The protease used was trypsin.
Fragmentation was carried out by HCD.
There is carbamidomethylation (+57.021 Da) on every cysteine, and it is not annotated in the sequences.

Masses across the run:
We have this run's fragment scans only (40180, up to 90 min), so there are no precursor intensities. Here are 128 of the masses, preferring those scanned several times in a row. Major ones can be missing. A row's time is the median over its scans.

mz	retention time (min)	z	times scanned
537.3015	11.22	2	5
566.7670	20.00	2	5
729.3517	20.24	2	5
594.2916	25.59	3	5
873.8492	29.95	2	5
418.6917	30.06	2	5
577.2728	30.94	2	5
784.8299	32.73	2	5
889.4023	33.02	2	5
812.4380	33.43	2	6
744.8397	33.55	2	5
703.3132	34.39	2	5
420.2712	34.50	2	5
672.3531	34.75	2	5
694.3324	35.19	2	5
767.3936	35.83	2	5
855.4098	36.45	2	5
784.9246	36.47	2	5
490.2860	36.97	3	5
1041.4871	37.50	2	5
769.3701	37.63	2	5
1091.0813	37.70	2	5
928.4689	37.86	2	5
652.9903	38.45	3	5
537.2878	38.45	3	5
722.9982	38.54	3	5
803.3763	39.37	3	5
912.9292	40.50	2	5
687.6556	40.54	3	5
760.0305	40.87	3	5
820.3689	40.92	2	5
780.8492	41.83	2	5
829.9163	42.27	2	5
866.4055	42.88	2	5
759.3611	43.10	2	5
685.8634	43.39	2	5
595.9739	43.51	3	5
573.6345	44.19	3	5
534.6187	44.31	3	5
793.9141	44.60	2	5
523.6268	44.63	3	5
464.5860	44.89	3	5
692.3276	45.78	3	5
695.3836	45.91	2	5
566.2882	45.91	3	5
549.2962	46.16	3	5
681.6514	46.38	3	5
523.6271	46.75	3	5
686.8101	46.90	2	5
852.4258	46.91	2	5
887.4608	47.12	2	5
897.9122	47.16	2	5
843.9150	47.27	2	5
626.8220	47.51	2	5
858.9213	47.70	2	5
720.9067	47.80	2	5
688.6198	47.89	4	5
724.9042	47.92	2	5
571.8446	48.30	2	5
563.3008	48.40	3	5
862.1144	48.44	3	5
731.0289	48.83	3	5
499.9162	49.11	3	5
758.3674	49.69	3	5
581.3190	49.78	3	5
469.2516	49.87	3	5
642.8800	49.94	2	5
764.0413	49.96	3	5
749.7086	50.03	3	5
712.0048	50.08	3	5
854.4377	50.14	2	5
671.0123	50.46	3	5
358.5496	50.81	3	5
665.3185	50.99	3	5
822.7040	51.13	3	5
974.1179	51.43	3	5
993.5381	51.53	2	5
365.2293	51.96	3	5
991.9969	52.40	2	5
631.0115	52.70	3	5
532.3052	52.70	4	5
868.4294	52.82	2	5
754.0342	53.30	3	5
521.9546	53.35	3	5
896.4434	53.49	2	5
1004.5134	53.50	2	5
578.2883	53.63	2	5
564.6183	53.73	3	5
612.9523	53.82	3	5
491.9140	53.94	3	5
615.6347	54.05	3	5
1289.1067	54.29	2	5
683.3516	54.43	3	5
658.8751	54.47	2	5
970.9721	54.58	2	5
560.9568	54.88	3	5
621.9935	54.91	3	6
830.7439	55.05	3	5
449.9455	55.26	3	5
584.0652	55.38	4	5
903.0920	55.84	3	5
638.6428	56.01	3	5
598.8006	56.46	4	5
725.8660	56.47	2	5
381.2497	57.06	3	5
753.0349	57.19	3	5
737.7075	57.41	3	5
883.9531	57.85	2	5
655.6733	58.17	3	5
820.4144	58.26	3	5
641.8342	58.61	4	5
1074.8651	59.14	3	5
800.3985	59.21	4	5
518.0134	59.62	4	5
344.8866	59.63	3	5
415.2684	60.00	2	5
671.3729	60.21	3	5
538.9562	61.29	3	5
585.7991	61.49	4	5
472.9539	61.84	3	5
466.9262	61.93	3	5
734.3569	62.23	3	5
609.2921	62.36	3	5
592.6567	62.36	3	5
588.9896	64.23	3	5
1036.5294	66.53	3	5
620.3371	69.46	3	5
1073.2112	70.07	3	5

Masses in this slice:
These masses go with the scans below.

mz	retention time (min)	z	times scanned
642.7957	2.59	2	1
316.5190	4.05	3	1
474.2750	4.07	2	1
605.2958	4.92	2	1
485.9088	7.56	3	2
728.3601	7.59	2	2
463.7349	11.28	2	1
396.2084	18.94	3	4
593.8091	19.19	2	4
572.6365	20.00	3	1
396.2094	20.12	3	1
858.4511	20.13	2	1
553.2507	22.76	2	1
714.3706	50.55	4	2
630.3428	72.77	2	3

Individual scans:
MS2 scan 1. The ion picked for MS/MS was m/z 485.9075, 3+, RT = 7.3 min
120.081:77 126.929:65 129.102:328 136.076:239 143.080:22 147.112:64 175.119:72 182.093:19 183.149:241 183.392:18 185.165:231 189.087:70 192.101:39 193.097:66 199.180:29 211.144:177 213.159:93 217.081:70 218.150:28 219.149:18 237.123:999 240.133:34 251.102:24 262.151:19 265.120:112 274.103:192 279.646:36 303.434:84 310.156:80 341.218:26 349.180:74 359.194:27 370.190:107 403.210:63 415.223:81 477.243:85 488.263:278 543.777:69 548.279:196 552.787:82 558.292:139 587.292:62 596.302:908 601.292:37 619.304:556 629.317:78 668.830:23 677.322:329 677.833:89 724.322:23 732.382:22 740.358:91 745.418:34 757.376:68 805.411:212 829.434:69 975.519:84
Assignments: imm(Y) (136.076) | y1 (175.119) | int(SE-CO) (189.087) | int(SE) (217.081) | a2 (237.123) | int(YS) (251.102) | y2 (262.151) | b2 (265.120) | int(SEG) (274.103) | y3 (349.180) | y7²⁺ (403.210) | y4 (477.243) | y9²⁺ (488.263) | y10-H2O²⁺ (543.777) | y5 (548.279) | y10²⁺ (552.787) | y11-H2O²⁺ (587.292) | y11²⁺ (596.302) | y12-H2O²⁺ (668.830) | y6 (677.322) | y12²⁺ (677.833) | y7 (805.411) | y9 (975.519)
Assignment: TYSEGLKEAQSSR, probability 99%

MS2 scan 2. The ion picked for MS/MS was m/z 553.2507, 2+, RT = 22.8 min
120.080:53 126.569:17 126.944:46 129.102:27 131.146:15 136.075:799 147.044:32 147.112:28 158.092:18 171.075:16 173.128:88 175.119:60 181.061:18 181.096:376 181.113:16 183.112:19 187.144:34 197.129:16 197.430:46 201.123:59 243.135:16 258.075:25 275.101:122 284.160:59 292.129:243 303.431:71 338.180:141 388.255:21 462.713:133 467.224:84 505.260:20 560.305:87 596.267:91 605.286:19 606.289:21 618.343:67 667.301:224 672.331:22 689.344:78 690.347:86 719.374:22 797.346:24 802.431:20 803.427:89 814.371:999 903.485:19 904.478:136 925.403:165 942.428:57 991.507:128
Assignments: imm(F) (120.080) | imm(Y) (136.075) | y1-NH3 (158.092) | y1 (175.119) | b2-NH3 (275.101) | b2 (292.129) | y2 (338.180) | y7-H2O²⁺ (462.713) | y3 (467.224) | y4 (596.267) | y5 (667.301) | y6-NH3 (797.346) | y6 (814.371) | y7-NH3 (925.403) | y7 (942.428)
Assignment: YQFAEEYR, probability 99%

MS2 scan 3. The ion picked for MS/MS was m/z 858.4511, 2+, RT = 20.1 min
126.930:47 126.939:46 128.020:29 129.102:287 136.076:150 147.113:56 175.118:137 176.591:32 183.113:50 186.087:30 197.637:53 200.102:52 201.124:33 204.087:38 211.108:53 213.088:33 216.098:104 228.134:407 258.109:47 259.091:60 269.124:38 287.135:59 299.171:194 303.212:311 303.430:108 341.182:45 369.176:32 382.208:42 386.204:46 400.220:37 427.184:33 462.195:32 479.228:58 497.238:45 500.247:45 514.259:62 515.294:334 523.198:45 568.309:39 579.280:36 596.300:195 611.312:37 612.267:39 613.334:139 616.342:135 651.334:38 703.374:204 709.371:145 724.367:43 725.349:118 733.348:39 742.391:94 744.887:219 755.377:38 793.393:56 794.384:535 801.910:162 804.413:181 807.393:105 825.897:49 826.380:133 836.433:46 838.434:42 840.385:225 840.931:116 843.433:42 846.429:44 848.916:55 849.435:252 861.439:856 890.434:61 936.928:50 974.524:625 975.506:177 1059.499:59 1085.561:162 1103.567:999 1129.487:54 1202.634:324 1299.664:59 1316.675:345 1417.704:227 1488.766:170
Assignments: y1-H2O (129.102) | y1 (147.113) | int(NA) (186.087) | b2-NH3 (211.108) | int(PD) (213.088) | int(TN) (216.098) | b2 (228.134) | int(NAT-H2O) (269.124) | int(NAT) (287.135) | b3 (299.171) | y2 (303.212) | b4-H2O (382.208) | int(ATNV) (386.204) | b4 (400.220) | b5-NH3 (497.238) | b5 (514.259) | y4 (515.294) | b6-NH3 (596.300) | b6 (613.334) | y5 (616.342) | y6 (703.374) | y13²⁺ (709.371) | b7-H2O (724.367) | b7-NH3 (725.349) | y14²⁺ (744.887) | y15-NH3²⁺ (793.393) | y15²⁺ (801.910) | y7 (804.413) | b8-NH3 (838.434) | y8-H2O (843.433) | precursor-H2O²⁺ (849.435) | y8 (861.439) | y9 (974.524) | y10-H2O (1085.561) | y10 (1103.567) | y11 (1202.634) | y12-NH3 (1299.664) | y12 (1316.675) | y13 (1417.704) | y14 (1488.766)
Assignment: LNATNVELGTSTPDRK, probability 99%

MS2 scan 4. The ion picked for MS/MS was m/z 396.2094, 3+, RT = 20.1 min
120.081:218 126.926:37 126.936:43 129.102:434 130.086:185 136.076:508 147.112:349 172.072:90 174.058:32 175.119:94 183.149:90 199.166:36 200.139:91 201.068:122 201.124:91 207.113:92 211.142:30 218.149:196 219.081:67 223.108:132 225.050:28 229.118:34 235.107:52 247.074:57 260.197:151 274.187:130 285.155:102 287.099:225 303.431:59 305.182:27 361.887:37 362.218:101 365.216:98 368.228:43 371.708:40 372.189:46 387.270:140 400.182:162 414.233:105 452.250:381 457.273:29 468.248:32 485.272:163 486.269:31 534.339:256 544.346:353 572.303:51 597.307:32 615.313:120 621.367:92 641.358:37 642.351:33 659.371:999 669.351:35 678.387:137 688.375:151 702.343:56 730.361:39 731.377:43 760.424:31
Assignments: imm(F) (120.081) | y1-H2O (129.102) | y1-NH3 (130.086) | imm(Y) (136.076) | y1 (147.112) | y2-H2O (200.139) | y2-NH3 (201.124) | y2 (218.149) | y3 (365.216) | b4 (414.233) | y4 (452.250) | a5 (457.273) | b5-NH3 (468.248) | b5 (485.272) | b6 (572.303) | y5-H2O (597.307) | y5 (615.313) | y6 (702.343)
Assignment: KLGDASYSFAK, probability 99%
Probable second peptide in the scan: NGSFLVR (2+, m/z 396.72): b2 (172.072) | y1 (175.119) | y2 (274.187) | y3 (387.270) | y4 (534.339) | y5 (621.367) | y6 (678.387)

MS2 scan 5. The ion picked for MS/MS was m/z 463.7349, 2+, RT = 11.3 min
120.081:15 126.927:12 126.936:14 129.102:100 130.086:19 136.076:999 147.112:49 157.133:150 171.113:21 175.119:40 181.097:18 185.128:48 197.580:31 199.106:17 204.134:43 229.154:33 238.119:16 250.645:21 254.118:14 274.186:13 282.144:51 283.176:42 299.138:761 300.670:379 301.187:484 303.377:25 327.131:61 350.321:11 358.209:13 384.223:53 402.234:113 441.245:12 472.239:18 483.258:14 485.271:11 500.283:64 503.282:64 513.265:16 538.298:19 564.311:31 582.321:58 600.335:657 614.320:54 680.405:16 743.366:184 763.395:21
Assignments: y1-H2O (129.102) | y1-NH3 (130.086) | imm(Y) (136.076) | y1 (147.112) | int(PT-CO) (171.113) | int(PT-H2O) (181.097) | int(PT) (199.106) | y2 (204.134) | y3-H2O (283.176) | a2 (299.138) | y6²⁺ (300.670) | y3 (301.187) | b2 (327.131) | y4-H2O (384.223) | y4 (402.234) | y5-H2O (485.271) | y5 (503.282) | y6-H2O (582.321) | y6 (600.335) | y7 (763.395)
Assignment: YYPTTPGK, probability 99%

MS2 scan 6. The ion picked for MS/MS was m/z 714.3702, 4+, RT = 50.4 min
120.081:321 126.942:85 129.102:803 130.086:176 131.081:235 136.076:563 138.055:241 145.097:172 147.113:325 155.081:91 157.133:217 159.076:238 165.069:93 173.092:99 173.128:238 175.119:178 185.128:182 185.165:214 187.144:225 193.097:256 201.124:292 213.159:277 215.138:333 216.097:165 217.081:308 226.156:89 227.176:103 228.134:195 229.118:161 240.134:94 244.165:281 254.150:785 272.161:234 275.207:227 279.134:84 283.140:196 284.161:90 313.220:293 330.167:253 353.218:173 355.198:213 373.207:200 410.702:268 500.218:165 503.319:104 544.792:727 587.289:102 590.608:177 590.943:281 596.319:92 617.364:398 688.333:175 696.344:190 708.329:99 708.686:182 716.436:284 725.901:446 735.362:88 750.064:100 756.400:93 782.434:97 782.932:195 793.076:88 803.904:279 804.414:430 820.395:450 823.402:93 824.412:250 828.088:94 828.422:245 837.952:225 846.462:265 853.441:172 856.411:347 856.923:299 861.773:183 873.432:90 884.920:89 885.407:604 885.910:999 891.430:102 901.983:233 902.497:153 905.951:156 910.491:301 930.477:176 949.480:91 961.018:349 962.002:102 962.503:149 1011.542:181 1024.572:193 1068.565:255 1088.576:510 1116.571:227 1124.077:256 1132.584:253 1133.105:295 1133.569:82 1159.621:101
Assignments: y1-H2O (129.102) | y1-NH3 (130.086) | a2 (131.081) | imm(Y) (136.076) | y1 (147.113) | b2 (159.076) | a3 (244.165) | b3-H2O (254.150) | b3 (272.161) | y2 (275.207) | b4-H2O (355.198) | b4 (373.207) | y4 (503.319) | y5 (617.364) | y6 (716.436) | y12²⁺ (725.901) | y13²⁺ (782.434) | y20³⁺ (804.414) | y21³⁺ (828.088) | y21³⁺ 13C (828.422) | y14-NH3²⁺ (837.952) | y14²⁺ (846.462) | y22³⁺ (861.773) | y15-NH3²⁺ (901.983) | b16²⁺ (905.951) | y15²⁺ (910.491) | y16²⁺ (961.018) | y17²⁺ (1011.542) | y18²⁺ (1068.565) | y19-NH3²⁺ (1124.077) | y19²⁺ (1132.584) | y10 (1159.621)
Assignment: ASITAM[Oxidation]QNTTQQIYKDQSLVNVEKK, probability 99%

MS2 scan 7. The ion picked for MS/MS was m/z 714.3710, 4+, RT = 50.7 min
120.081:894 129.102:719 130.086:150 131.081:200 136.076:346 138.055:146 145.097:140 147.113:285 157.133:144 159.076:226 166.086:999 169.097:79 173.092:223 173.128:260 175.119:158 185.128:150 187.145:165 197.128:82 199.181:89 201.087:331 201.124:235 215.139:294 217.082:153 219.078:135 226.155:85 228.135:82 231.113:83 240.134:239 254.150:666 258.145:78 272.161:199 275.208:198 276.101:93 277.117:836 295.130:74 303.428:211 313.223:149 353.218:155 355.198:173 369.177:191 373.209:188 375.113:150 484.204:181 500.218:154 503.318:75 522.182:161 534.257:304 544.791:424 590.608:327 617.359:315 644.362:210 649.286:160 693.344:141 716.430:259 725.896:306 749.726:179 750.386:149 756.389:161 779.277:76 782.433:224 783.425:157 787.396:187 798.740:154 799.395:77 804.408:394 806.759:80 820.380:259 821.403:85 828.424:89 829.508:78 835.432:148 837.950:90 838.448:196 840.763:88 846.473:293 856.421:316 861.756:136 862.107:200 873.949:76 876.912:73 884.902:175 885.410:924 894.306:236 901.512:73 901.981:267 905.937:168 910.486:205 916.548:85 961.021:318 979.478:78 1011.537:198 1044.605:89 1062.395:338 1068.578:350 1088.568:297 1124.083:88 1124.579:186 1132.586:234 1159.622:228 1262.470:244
Same precursor as scan 6 and at about the same time. The peaks in common include scan 6's y13²⁺, y14²⁺, y15²⁺, y16²⁺, y17²⁺, y18²⁺, y19²⁺ and y20³⁺.
Assignments: y1-H2O (129.102) | y1-NH3 (130.086) | a2 (131.081) | imm(Y) (136.076) | y1 (147.113) | b2 (159.076) | b3-H2O (254.150) | b3 (272.161) | y2 (275.208) | b4-H2O (355.198) | b4 (373.209) | y4 (503.318) | y5 (617.359) | y11²⁺ (644.362) | y6 (716.430) | y12²⁺ (725.896) | y13²⁺ (782.433) | y20³⁺ (804.408) | y7 (829.508) | y14-NH3²⁺ (837.950) | y14²⁺ (846.473) | y15-NH3²⁺ (901.981) | b16²⁺ (905.937) | y15²⁺ (910.486) | y8 (916.548) | y16²⁺ (961.021) | y17²⁺ (1011.537) | y9 (1044.605) | y18²⁺ (1068.578) | y19-NH3²⁺ (1124.083) | y19-NH3²⁺ 13C (1124.579) | y19²⁺ (1132.586) | y10 (1159.622)
Assignment: ASITAM[Oxidation]QNTTQQIYKDQSLVNVEKK, probability 99%

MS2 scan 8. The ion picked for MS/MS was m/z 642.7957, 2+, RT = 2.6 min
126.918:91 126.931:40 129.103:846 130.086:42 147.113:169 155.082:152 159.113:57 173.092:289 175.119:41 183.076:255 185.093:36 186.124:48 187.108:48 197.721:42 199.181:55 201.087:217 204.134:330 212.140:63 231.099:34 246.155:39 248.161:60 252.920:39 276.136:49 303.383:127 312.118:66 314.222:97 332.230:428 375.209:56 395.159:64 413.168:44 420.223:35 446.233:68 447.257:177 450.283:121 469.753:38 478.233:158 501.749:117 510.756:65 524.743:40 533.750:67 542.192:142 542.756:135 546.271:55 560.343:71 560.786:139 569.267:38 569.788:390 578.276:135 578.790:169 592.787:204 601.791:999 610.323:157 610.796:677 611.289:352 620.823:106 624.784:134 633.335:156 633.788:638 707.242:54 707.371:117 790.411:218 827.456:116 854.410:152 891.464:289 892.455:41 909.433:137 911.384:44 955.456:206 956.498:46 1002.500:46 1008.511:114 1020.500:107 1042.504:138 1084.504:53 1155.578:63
Assignments: y1-H2O (129.103) | y1-NH3 (130.086) | y1 (147.113) | a2 (173.092) | b2-H2O (183.076) | y2-H2O (186.124) | y2-NH3 (187.108) | b2 (201.087) | y2 (204.134) | b3-H2O (312.118) | y3 (332.230) | b4-H2O (413.168) | y8-CH4SO²⁺ (446.233) | y4 (447.257) | y8²⁺ (478.233) | y9-CH4SO²⁺ (510.756) | y9-H2O²⁺ (533.750) | y9²⁺ (542.756) | y10-CH4SO²⁺ (546.271) | y5 (560.343) | y10-H2O²⁺ (569.267) | y10²⁺ (578.276) | precursor-CH4SO²⁺ (610.796) | precursor-H2O²⁺ (633.788) | b6-H2O (707.242) | y6 (707.371) | y7-CH4SO (790.411) | y7 (854.410) | y8-CH4SO (891.464) | y8 (955.456) | y9-CH4SO (1020.500) | y9 (1084.504)
Assignment: EAETM[Oxidation]M[Oxidation]LDKGK, probability 99%

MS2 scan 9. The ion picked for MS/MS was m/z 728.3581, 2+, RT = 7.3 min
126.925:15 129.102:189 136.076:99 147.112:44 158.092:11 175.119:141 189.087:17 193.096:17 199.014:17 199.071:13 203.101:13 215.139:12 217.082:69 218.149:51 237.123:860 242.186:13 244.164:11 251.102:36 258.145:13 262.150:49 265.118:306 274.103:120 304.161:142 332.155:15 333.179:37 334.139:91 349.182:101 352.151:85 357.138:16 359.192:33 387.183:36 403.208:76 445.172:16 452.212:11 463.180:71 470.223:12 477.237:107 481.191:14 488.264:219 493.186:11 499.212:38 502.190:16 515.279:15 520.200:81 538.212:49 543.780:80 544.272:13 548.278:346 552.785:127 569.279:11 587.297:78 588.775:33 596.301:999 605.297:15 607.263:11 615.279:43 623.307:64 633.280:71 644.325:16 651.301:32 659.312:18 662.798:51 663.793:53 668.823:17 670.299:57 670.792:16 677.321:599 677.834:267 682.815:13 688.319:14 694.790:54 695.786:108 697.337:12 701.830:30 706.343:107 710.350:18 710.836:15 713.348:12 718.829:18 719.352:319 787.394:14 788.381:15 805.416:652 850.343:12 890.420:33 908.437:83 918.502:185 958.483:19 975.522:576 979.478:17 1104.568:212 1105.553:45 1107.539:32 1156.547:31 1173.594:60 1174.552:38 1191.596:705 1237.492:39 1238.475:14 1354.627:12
Same neutral mass as scan 1, at another charge and at about the same time. Shared peaks include that scan's y6, y7, y7²⁺, y9, y9²⁺, y10²⁺, y11²⁺ and y12²⁺.
Assignments: imm(Y) (136.076) | y1-NH3 (158.092) | y1 (175.119) | int(SE-CO) (189.087) | int(SE-H2O) (199.071) | int(SE) (217.082) | a2 (237.123) | int(LK) (242.186) | int(YS) (251.102) | int(KE) (258.145) | y2 (262.150) | b2 (265.118) | int(SEG) (274.103) | y3-NH3 (332.155) | b3-H2O (334.139) | y3 (349.182) | b3 (352.151) | y7²⁺ (403.208) | b4-H2O (463.180) | y4 (477.237) | b4 (481.191) | y9²⁺ (488.264) | b5-H2O (520.200) | b5 (538.212) | y10-H2O²⁺ (543.780) | y10-NH3²⁺ (544.272) | y5 (548.278) | y10²⁺ (552.785) | y11-H2O²⁺ (587.297) | b11-H2O²⁺ (588.775) | y11²⁺ (596.301) | a6 (623.307) | b6-H2O (633.280) | b6 (651.301) | y6-H2O (659.312) | y12-H2O²⁺ (668.823) | y6 (677.321) | y12²⁺ (677.834) | precursor-H2O²⁺ (719.352) | y7-NH3 (788.381) | y7 (805.416) | b8-H2O (890.420) | b8 (908.437) | y8 (918.502) | y9 (975.522) | b9 (979.478) | y10 (1104.568) | b10 (1107.539) | y11-H2O (1173.594) | y11 (1191.596)
Assignment: TYSEGLKEAQSSR, probability 99%

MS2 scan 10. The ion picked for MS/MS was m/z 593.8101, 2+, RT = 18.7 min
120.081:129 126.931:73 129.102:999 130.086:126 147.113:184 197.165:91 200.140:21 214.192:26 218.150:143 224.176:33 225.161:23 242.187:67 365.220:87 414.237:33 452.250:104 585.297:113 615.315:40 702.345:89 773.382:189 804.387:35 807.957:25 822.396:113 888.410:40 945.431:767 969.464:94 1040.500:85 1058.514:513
The same neutral mass as scan 4, at another charge. Shared peaks include scan 4's b4, y1, y2, y3, y4, y5 and y6.
Assignments: imm(F) (120.081) | y1-H2O (129.102) | y1-NH3 (130.086) | y1 (147.113) | y2-H2O (200.140) | a2 (214.192) | y2 (218.150) | b2-H2O (224.176) | b2-NH3 (225.161) | b2 (242.187) | y3 (365.220) | b4 (414.237) | y4 (452.250) | precursor-NH3²⁺ (585.297) | y5 (615.315) | y6 (702.345) | y7 (773.382) | b8-H2O (804.387) | b8 (822.396) | y8 (888.410) | y9 (945.431) | b9 (969.464) | b10 (1040.500) | y10 (1058.514)
Assignment: KLGDASYSFAK, probability 99%

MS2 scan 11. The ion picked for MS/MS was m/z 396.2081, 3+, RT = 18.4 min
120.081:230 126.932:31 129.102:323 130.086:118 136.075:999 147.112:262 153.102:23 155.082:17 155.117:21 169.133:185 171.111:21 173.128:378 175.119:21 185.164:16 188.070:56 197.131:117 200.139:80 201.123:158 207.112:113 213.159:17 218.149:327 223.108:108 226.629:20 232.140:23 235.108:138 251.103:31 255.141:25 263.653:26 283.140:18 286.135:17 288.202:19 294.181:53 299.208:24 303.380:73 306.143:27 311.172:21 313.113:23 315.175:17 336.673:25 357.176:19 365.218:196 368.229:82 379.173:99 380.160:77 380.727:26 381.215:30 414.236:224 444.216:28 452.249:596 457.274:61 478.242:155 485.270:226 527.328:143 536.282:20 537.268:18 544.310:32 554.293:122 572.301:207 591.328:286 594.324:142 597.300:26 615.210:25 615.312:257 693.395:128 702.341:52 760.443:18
Same neutral mass as scan 10, in a different charge state and at about the same time. Recurring here: that scan's b4, y1, y2, y3, y4, y5 and y6.
Assignments: imm(F) (120.081) | y1-H2O (129.102) | y1-NH3 (130.086) | imm(Y) (136.075) | y1 (147.112) | int(LG) (171.111) | y2-H2O (200.139) | y2-NH3 (201.123) | int(SF-CO) (207.112) | y2 (218.149) | int(SY-CO) (223.108) | y4²⁺ (226.629) | int(SF) (235.108) | int(SY) (251.103) | b3 (299.208) | int(SFA) (306.143) | int(LGDA) (357.176) | y3 (365.218) | b4 (414.236) | y4 (452.249) | a5 (457.274) | b5 (485.270) | a6 (544.310) | b6-H2O (554.293) | b6 (572.301) | y5-H2O (597.300) | y5 (615.312) | y6 (702.341)
Assignment: KLGDASYSFAK, probability 99%
Probable second peptide in the scan: PVNVSFK (2+, m/z 395.73): y2 (294.181) | b3 (311.172) | y3 (381.215) | y5 (594.324) | y6 (693.395)

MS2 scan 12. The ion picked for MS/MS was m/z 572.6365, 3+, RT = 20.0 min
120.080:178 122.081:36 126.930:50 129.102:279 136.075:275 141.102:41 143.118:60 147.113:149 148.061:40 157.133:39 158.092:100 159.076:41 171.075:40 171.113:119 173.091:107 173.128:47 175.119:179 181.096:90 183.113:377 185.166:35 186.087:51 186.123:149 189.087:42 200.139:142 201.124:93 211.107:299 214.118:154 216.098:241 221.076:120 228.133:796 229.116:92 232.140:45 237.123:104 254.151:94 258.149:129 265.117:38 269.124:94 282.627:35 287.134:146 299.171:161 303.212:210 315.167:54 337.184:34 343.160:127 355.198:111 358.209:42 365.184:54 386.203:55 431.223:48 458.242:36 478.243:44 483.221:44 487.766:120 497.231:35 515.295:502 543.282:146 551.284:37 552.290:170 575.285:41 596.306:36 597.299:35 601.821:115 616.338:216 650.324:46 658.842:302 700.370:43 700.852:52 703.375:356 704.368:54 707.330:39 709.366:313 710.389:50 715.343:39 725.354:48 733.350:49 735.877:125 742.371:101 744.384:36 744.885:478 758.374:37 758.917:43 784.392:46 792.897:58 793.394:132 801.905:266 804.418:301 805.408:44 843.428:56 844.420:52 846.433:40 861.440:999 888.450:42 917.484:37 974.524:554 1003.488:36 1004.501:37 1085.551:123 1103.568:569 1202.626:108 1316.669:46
Same neutral mass as scan 3, at another charge and at about the same time. The peaks in common include scan 3's y8, y9, y10, y11, y12, y13²⁺, y14²⁺ and y15²⁺.
Assignments: y1-H2O (129.102) | int(LG-CO) (143.118) | y1 (147.113) | int(NA-CO) (158.092) | int(GT) (159.076) | int(TS-H2O) (171.075) | int(LG) (171.113) | int(AT) (173.091) | int(NA) (186.087) | int(NV-CO) (186.123) | int(TS) (189.087) | a2 (200.139) | int(VE-CO) (201.124) | b2-NH3 (211.107) | int(NV) (214.118) | int(TN) (216.098) | b2 (228.133) | int(VE) (229.116) | y4²⁺ (258.149) | int(NAT-H2O) (269.124) | int(NAT) (287.134) | b3 (299.171) | y2 (303.212) | int(TNV) (315.167) | int(NVE) (343.160) | int(ATNV) (386.203) | y8²⁺ (431.223) | y9²⁺ (487.766) | b5-NH3 (497.231) | y4 (515.295) | y10-H2O²⁺ (543.282) | y10²⁺ (552.290) | b6-NH3 (596.306) | y11²⁺ (601.821) | y5 (616.338) | y12-NH3²⁺ (650.324) | y12²⁺ (658.842) | y13-NH3²⁺ (700.852) | y6 (703.375) | y13²⁺ (709.366) | y14-H2O²⁺ (735.877) | b7 (742.371) | y14²⁺ (744.885) | y15-H2O²⁺ (792.897) | y15-NH3²⁺ (793.394) | y15²⁺ (801.905) | y7 (804.418) | y8-H2O (843.428) | y8-NH3 (844.420) | y8 (861.440) | y9 (974.524) | y10-H2O (1085.551) | y10 (1103.568) | y11 (1202.626) | y12 (1316.669)
Assignment: LNATNVELGTSTPDRK, probability 99%

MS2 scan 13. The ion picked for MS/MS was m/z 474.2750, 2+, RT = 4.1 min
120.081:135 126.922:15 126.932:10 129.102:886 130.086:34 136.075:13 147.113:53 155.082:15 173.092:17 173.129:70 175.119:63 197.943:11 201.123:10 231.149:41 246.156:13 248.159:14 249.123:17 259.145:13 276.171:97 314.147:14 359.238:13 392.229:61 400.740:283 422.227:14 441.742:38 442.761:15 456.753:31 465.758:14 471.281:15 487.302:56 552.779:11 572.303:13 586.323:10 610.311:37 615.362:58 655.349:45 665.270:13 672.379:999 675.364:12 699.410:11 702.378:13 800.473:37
Assignments: imm(F) (120.081) | y1 (175.119) | y2 (246.156) | b2-NH3 (259.145) | b2 (276.171) | int(GQQ) (314.147) | y3 (359.238) | y7-NH3²⁺ (392.229) | y7²⁺ (400.740) | precursor-NH3²⁺ (465.758) | y4 (487.302) | y5 (615.362) | y6-NH3 (655.349) | y6 (672.379) | y7 (800.473)
Assignment: FKGQQIAR, probability 99%

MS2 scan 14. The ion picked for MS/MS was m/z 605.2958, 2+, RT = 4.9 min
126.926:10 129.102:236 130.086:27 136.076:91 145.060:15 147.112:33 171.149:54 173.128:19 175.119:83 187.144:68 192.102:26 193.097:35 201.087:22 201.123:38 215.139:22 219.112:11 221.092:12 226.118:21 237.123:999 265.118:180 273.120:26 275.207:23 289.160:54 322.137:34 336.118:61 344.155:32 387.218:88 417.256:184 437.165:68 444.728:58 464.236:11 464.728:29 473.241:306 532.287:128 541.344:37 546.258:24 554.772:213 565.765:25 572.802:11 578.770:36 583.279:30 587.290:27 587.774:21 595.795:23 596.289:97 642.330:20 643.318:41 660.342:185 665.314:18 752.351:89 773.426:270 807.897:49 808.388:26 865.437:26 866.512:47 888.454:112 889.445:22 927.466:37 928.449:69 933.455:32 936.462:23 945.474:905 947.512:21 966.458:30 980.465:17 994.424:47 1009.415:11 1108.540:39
Assignments: imm(Y) (136.076) | y1 (175.119) | int(YG-CO) (193.097) | int(YG) (221.092) | a2 (237.123) | b2 (265.118) | y2 (289.160) | b3 (322.137) | int(YGD) (336.118) | y6²⁺ (387.218) | y3 (417.256) | b4 (437.165) | y7²⁺ (444.728) | y8-H2O²⁺ (464.236) | y8-NH3²⁺ (464.728) | y8²⁺ (473.241) | y4 (532.287) | y9-NH3²⁺ (546.258) | y9²⁺ (554.772) | precursor-H2O²⁺ (596.289) | y5-H2O (642.330) | y5-NH3 (643.318) | y5 (660.342) | y6 (773.426) | y7 (888.454) | y8-H2O (927.466) | y8-NH3 (928.449) | y8 (945.474) | y9 (1108.540)
Assignment: TYGDLQDKNR, probability 99%

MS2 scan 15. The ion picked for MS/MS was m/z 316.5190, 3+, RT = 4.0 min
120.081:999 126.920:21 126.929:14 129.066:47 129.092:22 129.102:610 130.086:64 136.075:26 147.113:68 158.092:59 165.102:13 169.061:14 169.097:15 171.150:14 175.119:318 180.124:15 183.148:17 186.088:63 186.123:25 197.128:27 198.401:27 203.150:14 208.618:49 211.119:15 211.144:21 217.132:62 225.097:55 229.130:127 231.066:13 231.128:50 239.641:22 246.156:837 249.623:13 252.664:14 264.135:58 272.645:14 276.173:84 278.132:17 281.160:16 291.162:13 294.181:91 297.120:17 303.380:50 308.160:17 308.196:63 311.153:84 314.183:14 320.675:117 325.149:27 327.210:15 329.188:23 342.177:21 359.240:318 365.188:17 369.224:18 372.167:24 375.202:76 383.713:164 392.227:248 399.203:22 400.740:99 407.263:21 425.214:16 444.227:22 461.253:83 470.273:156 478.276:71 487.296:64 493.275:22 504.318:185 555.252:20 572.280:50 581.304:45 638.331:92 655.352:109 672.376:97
The same neutral mass as scan 13, at another charge and at about the same time. The peaks in common include scan 13's b2, y1, y2, y3, y4, y6 and y7²⁺.
Assignments: imm(F) (120.081) | y1-NH3 (158.092) | y1 (175.119) | y3²⁺ (180.124) | int(GQ) (186.088) | int(KG) (186.123) | y2-NH3 (229.130) | b4²⁺ (231.128) | y2 (246.156) | b2 (276.173) | int(KGQ) (314.183) | y3 (359.240) | y7-NH3²⁺ (392.227) | y7²⁺ (400.740) | b4-NH3 (444.227) | b4 (461.253) | y4-NH3 (470.273) | y4 (487.296) | b5-NH3 (572.280) | y6-NH3 (655.352) | y6 (672.376)
Assignment: FKGQQIAR, probability 90%

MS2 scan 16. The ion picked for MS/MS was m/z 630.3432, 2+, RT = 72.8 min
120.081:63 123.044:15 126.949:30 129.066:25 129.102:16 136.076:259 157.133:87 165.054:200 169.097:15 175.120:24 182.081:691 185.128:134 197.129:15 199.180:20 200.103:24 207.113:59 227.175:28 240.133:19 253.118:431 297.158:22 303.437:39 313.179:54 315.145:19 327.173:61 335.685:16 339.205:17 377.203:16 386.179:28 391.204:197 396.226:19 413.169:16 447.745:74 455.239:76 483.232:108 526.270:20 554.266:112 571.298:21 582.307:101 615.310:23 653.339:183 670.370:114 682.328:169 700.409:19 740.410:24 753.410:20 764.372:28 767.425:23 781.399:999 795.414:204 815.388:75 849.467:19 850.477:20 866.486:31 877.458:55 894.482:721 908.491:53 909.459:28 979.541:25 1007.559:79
Assignments: int(AG) (129.066) | imm(Y) (136.076) | int(LA-CO) (157.133) | int(PA) (169.097) | y1 (182.081) | int(LA) (185.128) | b2 (197.129) | int(IL-CO) (199.180) | int(AQ) (200.103) | int(IL) (227.175) | int(PAA) (240.133) | y2 (253.118) | int(PAAG) (297.158) | int(AGW) (315.145) | b4 (339.205) | int(WAQ) (386.179) | b5 (396.226) | int(PAAGW) (483.232) | b6 (582.307) | b7 (653.339) | b8-NH3 (764.372) | b8 (781.399) | a9 (866.486) | b9-NH3 (877.458) | b9 (894.482) | b10 (1007.559)
Assignment: VPAAGWAQILAY, probability 99%

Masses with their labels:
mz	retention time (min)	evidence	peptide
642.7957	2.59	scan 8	EAETM[Oxidation]M[Oxidation]LDKGK
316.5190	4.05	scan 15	FKGQQIAR
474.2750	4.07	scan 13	FKGQQIAR
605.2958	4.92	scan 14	TYGDLQDKNR
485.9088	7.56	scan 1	TYSEGLKEAQSSR
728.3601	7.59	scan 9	TYSEGLKEAQSSR
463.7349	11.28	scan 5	YYPTTPGK
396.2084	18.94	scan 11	KLGDASYSFAK
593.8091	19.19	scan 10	KLGDASYSFAK
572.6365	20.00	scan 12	LNATNVELGTSTPDRK
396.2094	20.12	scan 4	KLGDASYSFAK
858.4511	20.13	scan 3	LNATNVELGTSTPDRK
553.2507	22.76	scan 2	YQFAEEYR
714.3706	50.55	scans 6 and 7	ASITAM[Oxidation]QNTTQQIYKDQSLVNVEKK
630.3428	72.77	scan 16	VPAAGWAQILAY